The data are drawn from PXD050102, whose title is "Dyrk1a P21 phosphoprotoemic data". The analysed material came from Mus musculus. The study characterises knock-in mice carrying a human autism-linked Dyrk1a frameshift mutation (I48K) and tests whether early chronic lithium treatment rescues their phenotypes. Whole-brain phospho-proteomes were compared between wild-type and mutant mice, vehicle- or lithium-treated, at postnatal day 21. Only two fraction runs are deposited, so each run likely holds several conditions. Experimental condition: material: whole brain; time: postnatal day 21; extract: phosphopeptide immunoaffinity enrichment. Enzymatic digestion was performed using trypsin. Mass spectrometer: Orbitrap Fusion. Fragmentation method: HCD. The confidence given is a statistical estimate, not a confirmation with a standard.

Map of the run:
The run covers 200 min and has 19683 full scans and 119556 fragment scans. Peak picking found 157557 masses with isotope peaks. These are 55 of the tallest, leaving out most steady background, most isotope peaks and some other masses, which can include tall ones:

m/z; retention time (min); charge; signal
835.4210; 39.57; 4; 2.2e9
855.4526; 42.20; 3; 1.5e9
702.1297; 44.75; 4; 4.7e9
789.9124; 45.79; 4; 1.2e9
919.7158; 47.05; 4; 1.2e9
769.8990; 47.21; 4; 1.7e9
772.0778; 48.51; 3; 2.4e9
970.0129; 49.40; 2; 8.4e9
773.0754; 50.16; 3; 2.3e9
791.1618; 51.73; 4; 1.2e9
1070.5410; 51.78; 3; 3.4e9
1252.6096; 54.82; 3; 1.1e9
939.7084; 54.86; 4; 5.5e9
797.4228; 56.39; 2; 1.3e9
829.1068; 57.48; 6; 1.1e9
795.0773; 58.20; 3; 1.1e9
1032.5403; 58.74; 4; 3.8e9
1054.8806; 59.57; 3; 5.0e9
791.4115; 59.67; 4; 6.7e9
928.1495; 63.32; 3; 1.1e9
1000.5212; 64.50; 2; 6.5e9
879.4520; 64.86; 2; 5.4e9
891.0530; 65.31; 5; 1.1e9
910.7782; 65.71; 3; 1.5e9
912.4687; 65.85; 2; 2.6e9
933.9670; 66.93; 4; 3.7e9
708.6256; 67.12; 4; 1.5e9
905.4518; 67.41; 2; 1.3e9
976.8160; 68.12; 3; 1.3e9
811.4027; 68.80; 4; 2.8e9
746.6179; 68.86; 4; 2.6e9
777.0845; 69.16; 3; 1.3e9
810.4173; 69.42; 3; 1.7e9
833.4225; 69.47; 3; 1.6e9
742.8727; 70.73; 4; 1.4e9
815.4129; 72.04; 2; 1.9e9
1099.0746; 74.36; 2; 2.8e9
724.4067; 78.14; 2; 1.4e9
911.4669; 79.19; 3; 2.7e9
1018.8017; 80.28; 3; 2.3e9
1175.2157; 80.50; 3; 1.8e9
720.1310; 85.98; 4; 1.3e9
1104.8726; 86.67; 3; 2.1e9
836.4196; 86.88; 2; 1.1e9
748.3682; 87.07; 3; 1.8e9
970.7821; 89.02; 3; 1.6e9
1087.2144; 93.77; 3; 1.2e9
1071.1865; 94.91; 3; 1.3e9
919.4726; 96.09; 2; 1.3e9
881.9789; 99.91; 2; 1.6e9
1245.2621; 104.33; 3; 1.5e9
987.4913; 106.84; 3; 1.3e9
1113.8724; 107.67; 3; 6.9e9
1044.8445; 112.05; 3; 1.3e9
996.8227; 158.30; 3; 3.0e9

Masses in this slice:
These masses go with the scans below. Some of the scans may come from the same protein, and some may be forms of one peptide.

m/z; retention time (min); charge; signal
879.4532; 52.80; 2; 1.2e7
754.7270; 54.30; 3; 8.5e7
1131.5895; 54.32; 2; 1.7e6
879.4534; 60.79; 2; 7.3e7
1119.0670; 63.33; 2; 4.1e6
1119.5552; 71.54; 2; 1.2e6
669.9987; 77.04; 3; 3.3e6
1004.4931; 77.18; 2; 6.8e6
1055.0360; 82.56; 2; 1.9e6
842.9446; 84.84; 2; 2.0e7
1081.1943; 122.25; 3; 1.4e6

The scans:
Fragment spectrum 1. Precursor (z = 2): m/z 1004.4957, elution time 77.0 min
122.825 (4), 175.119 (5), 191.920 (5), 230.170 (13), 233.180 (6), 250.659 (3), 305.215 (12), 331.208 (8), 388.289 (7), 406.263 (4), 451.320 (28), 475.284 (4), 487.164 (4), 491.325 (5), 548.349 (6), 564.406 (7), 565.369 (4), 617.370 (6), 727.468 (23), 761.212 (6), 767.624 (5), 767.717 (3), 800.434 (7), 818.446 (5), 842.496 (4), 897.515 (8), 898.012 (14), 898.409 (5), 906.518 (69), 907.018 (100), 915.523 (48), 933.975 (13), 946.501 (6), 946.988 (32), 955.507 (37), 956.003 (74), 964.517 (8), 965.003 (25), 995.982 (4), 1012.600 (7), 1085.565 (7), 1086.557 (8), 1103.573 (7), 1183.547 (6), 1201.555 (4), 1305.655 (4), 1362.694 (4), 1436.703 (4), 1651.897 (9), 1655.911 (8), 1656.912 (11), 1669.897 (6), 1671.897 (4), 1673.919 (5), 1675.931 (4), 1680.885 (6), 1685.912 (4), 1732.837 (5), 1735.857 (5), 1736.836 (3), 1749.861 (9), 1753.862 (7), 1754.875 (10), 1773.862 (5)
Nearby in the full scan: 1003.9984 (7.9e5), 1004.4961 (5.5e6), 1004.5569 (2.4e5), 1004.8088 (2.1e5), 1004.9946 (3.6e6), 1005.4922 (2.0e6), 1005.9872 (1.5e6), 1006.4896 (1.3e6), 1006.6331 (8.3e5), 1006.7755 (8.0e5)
Peptide call: (tmtpro)-SRS(ph)NS(ph)GLDYIK(tmtpro) (0.90); or (tmtpro)-S(ph)RSNS(ph)GLDYIK(tmtpro) (0.05)
Source protein: Histamine H1 receptor (Hrh1, P70174)
Matched peaks, taking the likeliest candidate: {"y1": 451.320, "y2": 564.406, "y3": 727.468, "y4": 842.496, "y6": 1012.600, "b2": 548.349, "b3-H3PO4": 617.370, "b5-H3PO4": 898.409, "b8-H3PO4": 1183.547, "parent-H3PO4++": 955.507, "parent-NH3++": 995.982, "whole tag": 305.215, "parent-H3PO4++ M+1": 956.003}

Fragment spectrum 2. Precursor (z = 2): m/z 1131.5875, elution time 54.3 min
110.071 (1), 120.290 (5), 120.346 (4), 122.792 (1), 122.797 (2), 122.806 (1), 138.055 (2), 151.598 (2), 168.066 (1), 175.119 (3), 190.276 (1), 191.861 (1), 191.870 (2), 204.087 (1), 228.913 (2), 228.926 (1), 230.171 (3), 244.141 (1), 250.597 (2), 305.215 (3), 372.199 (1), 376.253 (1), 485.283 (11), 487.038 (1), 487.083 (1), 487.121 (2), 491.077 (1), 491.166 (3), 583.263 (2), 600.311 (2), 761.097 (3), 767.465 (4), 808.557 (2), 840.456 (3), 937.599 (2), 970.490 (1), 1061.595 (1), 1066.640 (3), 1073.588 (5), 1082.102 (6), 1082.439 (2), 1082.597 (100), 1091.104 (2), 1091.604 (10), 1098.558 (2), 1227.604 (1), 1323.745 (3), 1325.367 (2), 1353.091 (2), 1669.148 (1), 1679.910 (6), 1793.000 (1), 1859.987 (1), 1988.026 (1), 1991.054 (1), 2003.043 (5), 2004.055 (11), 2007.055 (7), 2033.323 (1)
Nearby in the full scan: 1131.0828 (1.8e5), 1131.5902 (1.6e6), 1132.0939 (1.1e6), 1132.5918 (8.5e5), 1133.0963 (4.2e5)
Peptide call: (tmtpro)-AK(tmtpro)EEQELQDIQS(ph)R (0.99)
Source protein: Neuronal membrane glycoprotein M6-b (Gpm6b, P35803)
Matched peaks: {"y1": 175.119, "y4": 583.263, "b1": 376.253, "b2": 808.557, "b3": 937.599, "b4": 1066.640, "b6": 1323.745, "b9": 1679.910, "b9++": 840.456, "b10": 1793.000, "y2-H3PO4": 244.141, "y3-H3PO4": 372.199, "y4-H3PO4": 485.283, "y5-H3PO4": 600.311, "y8-H3PO4": 970.490, "y9-H3PO4": 1098.558, "y10-H3PO4": 1227.604, "parent-H3PO4++": 1082.597, "whole tag": 305.215}

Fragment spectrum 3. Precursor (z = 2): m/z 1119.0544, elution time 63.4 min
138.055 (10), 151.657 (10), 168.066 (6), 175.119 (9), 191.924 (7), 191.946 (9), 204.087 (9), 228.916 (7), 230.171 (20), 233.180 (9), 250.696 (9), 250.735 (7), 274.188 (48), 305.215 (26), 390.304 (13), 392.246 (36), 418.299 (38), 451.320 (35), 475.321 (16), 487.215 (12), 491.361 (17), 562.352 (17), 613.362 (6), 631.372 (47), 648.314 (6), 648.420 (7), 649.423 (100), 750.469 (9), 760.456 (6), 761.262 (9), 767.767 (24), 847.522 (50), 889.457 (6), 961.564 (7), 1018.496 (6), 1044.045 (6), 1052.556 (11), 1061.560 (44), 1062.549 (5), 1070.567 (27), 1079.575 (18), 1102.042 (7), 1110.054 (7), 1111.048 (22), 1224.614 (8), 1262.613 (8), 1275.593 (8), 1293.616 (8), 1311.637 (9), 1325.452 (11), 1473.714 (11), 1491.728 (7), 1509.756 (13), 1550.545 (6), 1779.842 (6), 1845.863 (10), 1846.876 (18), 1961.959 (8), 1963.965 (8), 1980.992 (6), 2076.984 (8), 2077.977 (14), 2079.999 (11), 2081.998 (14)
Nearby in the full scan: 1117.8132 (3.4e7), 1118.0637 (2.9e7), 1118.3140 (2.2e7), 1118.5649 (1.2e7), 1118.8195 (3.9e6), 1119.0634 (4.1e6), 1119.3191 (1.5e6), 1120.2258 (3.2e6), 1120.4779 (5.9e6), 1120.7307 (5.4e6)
Peptide call: (tmtpro)-SPQSNGTSGVEQIC(cam)VDVR (0.85)
Source protein: Neuronal membrane glycoprotein M6-b (Gpm6b, P35803)
Matched peaks: {"y1": 175.119, "y2": 274.188, "y5": 648.314, "y7": 889.457, "y8": 1018.496, "y17": 1845.863, "b1": 392.246, "parent-H2O++": 1110.054, "whole tag": 305.215, "y17 M+1": 1846.876}

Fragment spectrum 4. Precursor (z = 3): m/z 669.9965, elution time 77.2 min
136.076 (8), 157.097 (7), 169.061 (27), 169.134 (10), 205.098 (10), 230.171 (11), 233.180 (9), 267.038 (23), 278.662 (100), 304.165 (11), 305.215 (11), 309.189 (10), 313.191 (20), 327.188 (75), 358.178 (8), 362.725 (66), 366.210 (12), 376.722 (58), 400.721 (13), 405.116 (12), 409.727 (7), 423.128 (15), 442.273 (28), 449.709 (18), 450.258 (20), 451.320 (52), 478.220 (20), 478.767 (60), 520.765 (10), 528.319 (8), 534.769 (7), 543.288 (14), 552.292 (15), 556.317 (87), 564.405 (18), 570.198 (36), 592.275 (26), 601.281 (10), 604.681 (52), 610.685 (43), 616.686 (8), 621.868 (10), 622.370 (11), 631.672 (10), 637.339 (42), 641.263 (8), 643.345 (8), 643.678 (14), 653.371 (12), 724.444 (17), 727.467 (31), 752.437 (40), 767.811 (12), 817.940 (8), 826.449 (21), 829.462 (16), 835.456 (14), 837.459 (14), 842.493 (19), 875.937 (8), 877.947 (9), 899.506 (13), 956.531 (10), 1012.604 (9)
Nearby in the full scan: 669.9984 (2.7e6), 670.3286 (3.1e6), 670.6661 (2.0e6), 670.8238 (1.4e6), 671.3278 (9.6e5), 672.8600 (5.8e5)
Same neutral mass as scan 1, in a different charge state and at about the same time. A modification may sit on another residue here, which would move the fragments between the two sites. The peaks in common include that scan's y1, y2, y3, y4 and y6.
Peptide call: (tmtpro)-S(ph)RSNS(ph)GLDYIK(tmtpro) (0.55); or (tmtpro)-SRS(ph)NS(ph)GLDYIK(tmtpro) (0.40)
Source protein: Histamine H1 receptor (Hrh1, P70174)
Matched peaks, taking the likeliest candidate: {"y1": 451.320, "y2": 564.405, "y3": 727.467, "y4": 842.493, "y6": 1012.604, "b3++": 358.178, "b8++": 641.263, "b3-H3PO4++": 309.189, "b4-H3PO4++": 366.210, "b5-H3PO4++": 449.709, "b6-H3PO4++": 478.220, "b7-H3PO4++": 534.769, "b8-H3PO4++": 592.275, "parent-H3PO4+++": 637.339, "imm. Y": 136.076, "whole tag": 305.215}

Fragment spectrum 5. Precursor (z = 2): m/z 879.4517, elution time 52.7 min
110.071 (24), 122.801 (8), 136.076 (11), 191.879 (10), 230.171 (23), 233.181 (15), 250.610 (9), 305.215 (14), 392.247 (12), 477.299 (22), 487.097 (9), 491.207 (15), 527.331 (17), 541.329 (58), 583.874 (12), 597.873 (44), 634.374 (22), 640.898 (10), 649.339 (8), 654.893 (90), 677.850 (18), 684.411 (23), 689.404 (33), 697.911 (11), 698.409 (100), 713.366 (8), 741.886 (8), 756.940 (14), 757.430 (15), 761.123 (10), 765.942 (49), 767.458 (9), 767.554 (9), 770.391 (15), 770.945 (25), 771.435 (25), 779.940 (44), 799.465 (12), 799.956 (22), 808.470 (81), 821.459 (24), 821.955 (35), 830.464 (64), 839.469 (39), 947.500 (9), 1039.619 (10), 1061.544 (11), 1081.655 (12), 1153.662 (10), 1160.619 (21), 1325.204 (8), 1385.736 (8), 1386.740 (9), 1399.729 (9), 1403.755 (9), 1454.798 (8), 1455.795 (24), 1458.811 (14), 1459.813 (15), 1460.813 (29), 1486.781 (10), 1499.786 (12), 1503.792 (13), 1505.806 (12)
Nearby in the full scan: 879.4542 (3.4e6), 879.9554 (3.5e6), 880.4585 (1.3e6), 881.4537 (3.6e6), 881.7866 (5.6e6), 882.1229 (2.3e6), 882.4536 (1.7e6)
Peptide call: (tmtpro)-SK(tmtpro)EQLNS(ph)YT (0.70); or (tmtpro)-SK(tmtpro)EQLNSYT(ph) (0.20)
Source protein: Neuronal membrane glycoprotein M6-b (Gpm6b, P35803)
Matched peaks, taking the likeliest candidate: {"b1": 392.247, "b4": 1081.655, "b4++": 541.329, "b5++": 597.873, "b6++": 654.893, "b7-H3PO4++": 689.404, "parent-H3PO4++": 830.464, "imm. Y": 136.076, "whole tag": 305.215}

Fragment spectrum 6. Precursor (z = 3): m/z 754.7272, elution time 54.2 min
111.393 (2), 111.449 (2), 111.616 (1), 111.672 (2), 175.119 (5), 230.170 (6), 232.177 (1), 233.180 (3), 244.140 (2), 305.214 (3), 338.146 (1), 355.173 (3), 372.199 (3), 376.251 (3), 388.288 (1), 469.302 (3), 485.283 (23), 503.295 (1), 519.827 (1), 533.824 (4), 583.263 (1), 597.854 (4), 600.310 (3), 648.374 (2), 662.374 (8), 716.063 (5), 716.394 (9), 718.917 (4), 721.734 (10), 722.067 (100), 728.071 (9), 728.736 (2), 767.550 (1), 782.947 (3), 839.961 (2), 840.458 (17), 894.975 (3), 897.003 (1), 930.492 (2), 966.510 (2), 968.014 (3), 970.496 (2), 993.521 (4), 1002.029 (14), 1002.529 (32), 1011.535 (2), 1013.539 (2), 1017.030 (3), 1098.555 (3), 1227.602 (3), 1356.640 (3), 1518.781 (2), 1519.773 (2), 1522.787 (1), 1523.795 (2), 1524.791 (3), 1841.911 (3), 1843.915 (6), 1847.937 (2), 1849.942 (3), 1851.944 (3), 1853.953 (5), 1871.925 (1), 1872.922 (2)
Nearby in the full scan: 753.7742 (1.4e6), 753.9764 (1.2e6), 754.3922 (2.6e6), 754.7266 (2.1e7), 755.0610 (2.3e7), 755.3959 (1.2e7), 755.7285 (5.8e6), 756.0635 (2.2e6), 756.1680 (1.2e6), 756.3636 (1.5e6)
Same neutral mass as scan 2, in a different charge state and at about the same time. Recurring here: that scan's b1, b9++, y1 and y4.
Peptide call: (tmtpro)-AK(tmtpro)EEQELQDIQS(ph)R (0.99)
Source protein: Neuronal membrane glycoprotein M6-b (Gpm6b, P35803)
Matched peaks: {"y1": 175.119, "y4": 583.263, "b1": 376.251, "b3++": 469.302, "b4++": 533.824, "b5++": 597.854, "b6++": 662.374, "b7++": 718.917, "b8++": 782.947, "b9++": 840.458, "b10++": 897.003, "y2-H3PO4": 244.140, "y3-H3PO4": 372.199, "y4-H3PO4": 485.283, "y5-H3PO4": 600.310, "y8-H3PO4": 970.496, "y9-H3PO4": 1098.555, "y10-H3PO4": 1227.602, "y11-H3PO4": 1356.640, "y12-H3PO4++": 894.975, "parent-H3PO4+++": 722.067, "whole tag": 305.214}

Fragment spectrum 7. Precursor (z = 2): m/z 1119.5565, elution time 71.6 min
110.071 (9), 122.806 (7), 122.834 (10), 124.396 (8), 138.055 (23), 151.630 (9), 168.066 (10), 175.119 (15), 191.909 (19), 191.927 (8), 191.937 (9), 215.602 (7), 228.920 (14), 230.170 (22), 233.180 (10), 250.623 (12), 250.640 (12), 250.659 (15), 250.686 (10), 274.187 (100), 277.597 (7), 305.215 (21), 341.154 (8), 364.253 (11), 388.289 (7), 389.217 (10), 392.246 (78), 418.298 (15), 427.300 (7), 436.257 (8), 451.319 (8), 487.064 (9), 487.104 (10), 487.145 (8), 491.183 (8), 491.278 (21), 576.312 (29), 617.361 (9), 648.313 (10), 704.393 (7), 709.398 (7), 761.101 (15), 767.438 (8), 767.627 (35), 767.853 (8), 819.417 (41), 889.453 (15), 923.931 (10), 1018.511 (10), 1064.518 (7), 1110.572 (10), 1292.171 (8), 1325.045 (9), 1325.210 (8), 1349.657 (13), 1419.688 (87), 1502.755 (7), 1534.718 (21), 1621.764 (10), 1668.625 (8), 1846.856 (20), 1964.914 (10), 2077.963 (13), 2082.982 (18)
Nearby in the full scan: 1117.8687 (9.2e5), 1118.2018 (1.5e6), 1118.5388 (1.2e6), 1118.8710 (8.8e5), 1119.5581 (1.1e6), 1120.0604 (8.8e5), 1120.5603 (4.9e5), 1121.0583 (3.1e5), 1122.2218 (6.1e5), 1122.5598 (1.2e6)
Against scan 3, the neutral mass is about 1.00 Da heavier. Shared peaks include that scan's b1, y1, y2, y5, y7 and y8. Moved by the same mass: that scan's y17 to 1846.856.
Peptide call: (tmtpro)-SPQSN(deam)GTSGVEQIC(cam)VDVR (0.99)
Source protein: Neuronal membrane glycoprotein M6-b (Gpm6b, P35803)
Matched peaks: {"y1": 175.119, "y2": 274.187, "y3": 389.217, "y5": 648.313, "y7": 889.453, "y8": 1018.511, "y13": 1419.688, "y14": 1534.718, "y14++": 767.853, "y15": 1621.764, "y17": 1846.856, "y17++": 923.931, "b1": 392.246, "b3": 617.361, "b4": 704.393, "b5": 819.417, "b8": 1064.518, "b11": 1349.657, "b16": 1964.914, "a1": 364.253, "whole tag": 305.215}

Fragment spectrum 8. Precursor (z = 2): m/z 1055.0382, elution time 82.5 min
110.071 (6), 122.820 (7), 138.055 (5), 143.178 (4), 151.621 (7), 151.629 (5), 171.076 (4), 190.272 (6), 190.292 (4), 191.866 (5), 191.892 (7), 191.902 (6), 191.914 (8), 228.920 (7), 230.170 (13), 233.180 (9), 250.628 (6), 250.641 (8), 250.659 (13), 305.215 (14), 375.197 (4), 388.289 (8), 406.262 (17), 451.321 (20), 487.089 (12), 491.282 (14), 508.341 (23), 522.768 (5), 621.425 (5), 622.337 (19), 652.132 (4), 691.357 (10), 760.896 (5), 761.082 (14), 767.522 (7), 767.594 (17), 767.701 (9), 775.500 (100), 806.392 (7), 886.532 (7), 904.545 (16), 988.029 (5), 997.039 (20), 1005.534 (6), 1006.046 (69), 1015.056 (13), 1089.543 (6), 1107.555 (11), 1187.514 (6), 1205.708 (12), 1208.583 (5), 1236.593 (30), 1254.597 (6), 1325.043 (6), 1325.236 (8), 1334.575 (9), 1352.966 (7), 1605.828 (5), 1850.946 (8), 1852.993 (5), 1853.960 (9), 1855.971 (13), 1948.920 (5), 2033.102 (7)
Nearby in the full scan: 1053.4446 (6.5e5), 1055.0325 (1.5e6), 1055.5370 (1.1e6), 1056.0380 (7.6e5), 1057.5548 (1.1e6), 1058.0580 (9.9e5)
Peptide call: (tmtpro)-TTDS(ph)DTSIEPGLGK(tmtpro) (0.98)
Source protein: Histamine H1 receptor (Hrh1, P70174)
Matched peaks: {"y1": 451.321, "y2": 508.341, "y3": 621.425, "y5": 775.500, "y6": 904.545, "y9": 1205.708, "b1": 406.262, "b3": 622.337, "b9": 1334.575, "y6-H2O": 886.532, "y13-H3PO4": 1605.828, "b4-H3PO4": 691.357, "b5-H3PO4": 806.392, "b8-H3PO4": 1107.555, "b8-H2O": 1187.514, "b9-H3PO4": 1236.593, "parent-H3PO4++": 1006.046, "whole tag": 305.215}

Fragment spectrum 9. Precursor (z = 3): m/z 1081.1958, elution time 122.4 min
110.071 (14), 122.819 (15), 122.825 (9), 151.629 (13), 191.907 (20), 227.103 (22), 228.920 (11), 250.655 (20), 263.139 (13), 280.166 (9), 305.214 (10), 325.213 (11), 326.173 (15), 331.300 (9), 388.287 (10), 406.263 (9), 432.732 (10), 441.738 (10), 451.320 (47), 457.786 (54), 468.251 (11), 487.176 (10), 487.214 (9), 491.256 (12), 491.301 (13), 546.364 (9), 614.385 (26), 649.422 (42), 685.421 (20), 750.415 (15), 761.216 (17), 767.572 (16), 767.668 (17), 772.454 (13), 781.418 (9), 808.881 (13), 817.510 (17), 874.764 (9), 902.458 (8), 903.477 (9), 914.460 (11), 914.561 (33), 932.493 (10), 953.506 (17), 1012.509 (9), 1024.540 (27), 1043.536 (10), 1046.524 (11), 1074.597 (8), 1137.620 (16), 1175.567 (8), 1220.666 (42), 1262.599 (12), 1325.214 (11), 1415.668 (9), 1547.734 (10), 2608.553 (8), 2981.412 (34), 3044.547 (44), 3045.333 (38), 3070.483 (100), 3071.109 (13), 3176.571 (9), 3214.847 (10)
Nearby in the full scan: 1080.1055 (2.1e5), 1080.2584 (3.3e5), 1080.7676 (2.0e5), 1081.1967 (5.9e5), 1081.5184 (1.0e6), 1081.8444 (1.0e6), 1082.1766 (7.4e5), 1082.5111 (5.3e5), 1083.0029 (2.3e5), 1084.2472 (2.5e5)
Peptide call: (tmtpro)-DLSGPEAS(ph)PSGMPEVLSEC(cam)PPAPTK(tmtpro) (0.85)
Source protein: Protrudin (Zfyve27, Q3TXX3)
Matched peaks: {"y1": 451.320, "y3": 649.422, "y3++": 325.213, "y5": 817.510, "y6": 914.561, "y6++": 457.786, "y7": 1074.597, "b6": 903.477, "b8-H3PO4": 1043.536, "b12-H3PO4": 1415.668, "internal PEV": 326.173, "whole tag": 305.214}

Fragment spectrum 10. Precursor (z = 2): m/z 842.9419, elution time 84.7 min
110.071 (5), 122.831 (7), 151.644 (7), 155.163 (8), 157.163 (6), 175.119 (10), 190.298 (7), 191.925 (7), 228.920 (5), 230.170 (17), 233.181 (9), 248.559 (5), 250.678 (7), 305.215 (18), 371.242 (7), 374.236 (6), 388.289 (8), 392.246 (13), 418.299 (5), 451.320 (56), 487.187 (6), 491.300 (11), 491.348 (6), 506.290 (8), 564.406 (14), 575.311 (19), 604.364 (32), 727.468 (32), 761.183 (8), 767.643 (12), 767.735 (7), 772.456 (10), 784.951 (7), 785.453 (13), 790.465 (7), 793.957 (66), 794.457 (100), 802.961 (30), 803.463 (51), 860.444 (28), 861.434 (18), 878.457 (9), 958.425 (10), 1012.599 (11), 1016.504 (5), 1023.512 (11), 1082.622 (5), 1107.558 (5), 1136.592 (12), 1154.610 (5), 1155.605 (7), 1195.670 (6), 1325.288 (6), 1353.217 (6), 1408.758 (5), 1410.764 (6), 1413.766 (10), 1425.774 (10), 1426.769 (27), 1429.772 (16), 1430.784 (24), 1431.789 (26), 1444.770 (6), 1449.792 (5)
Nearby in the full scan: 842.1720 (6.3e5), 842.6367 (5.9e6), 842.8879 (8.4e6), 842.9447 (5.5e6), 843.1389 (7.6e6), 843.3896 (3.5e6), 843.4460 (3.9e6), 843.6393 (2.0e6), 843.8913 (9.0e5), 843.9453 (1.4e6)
Compared with scan 1, this peptide measures about 323.11 Da lighter. Recurring here: that scan's y1, y2, y3 and y6.
Peptide call: (tmtpro)-SNS(ph)GLDYIK(tmtpro) (0.99)
Source protein: Histamine H1 receptor (Hrh1, P70174)
Matched peaks: {"y1": 451.320, "y2": 564.406, "y3": 727.468, "y6": 1012.599, "b1": 392.246, "b2": 506.290, "b6": 958.425, "y8-H3PO4": 1195.670, "b3-H3PO4": 575.311, "b6-H3PO4": 860.444, "b7-H3PO4": 1023.512, "b8-H3PO4": 1136.592, "parent-H3PO4++": 793.957, "whole tag": 305.215, "parent-H3PO4++ M+1": 794.457}

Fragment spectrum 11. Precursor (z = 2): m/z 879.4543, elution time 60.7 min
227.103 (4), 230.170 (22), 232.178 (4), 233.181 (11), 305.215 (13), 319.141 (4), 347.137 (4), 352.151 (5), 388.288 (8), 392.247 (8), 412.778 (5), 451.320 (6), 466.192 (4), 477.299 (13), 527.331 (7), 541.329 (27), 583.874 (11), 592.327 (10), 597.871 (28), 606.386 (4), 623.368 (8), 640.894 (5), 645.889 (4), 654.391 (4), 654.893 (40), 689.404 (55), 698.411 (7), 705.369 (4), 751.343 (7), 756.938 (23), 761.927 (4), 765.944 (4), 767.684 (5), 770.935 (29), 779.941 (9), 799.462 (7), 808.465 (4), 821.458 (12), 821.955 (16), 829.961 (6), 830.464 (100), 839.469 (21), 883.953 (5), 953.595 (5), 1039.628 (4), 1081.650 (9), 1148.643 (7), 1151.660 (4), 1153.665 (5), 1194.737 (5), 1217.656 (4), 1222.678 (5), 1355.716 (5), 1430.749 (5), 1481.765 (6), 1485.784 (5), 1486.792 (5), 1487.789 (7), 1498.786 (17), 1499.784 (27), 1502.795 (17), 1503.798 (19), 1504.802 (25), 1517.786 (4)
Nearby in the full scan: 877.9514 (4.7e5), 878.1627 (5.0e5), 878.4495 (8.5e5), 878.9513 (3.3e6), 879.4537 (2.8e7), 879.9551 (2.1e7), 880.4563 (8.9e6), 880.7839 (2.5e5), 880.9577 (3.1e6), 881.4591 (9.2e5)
Peptide call: (tmtpro)-SK(tmtpro)EQLNS(ph)YT (0.95)
Source protein: Neuronal membrane glycoprotein M6-b (Gpm6b, P35803)
Matched peaks: {"b1": 392.247, "b3": 953.595, "b4": 1081.650, "b4++": 541.329, "b5": 1194.737, "b5++": 597.871, "b6++": 654.893, "y3-H3PO4": 352.151, "y4-H3PO4": 466.192, "b6-H2O++": 645.889, "b7-H3PO4++": 689.404, "b8-H3PO4++": 770.935, "parent-H3PO4++": 830.464, "whole tag": 305.215}

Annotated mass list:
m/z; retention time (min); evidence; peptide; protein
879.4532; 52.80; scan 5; (tmtpro)-SK(tmtpro)EQLNS(ph)YT (site uncertain); Gpm6b
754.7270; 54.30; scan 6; (tmtpro)-AK(tmtpro)EEQELQDIQS(ph)R; Gpm6b
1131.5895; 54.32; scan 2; (tmtpro)-AK(tmtpro)EEQELQDIQS(ph)R; Gpm6b
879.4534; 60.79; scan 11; (tmtpro)-SK(tmtpro)EQLNS(ph)YT; Gpm6b
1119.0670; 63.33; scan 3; (tmtpro)-SPQSNGTSGVEQIC(cam)VDVR; Gpm6b
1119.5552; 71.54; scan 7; (tmtpro)-SPQSN(deam)GTSGVEQIC(cam)VDVR; Gpm6b
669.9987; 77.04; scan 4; (tmtpro)-S(ph)RSNS(ph)GLDYIK(tmtpro) (site uncertain); Hrh1
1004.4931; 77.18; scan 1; (tmtpro)-SRS(ph)NS(ph)GLDYIK(tmtpro) (site uncertain); Hrh1
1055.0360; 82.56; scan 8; (tmtpro)-TTDS(ph)DTSIEPGLGK(tmtpro); Hrh1
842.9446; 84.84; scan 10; (tmtpro)-SNS(ph)GLDYIK(tmtpro); Hrh1
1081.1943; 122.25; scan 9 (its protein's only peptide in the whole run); (tmtpro)-DLSGPEAS(ph)PSGMPEVLSEC(cam)PPAPTK(tmtpro); Zfyve27 (rests on one peptide)

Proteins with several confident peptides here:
- Scans 1, 4, 8 and 10: 3 peptides of Histamine H1 receptor (Hrh1, P70174). These scans cover residues 361-374 and 379-389 of its 488 residues.
- Scans 2, 3, 5, 6, 7 and 11: 3 peptides of Neuronal membrane glycoprotein M6-b (Gpm6b, P35803). These scans cover residues 213-230 and 307-328 of its 328 residues.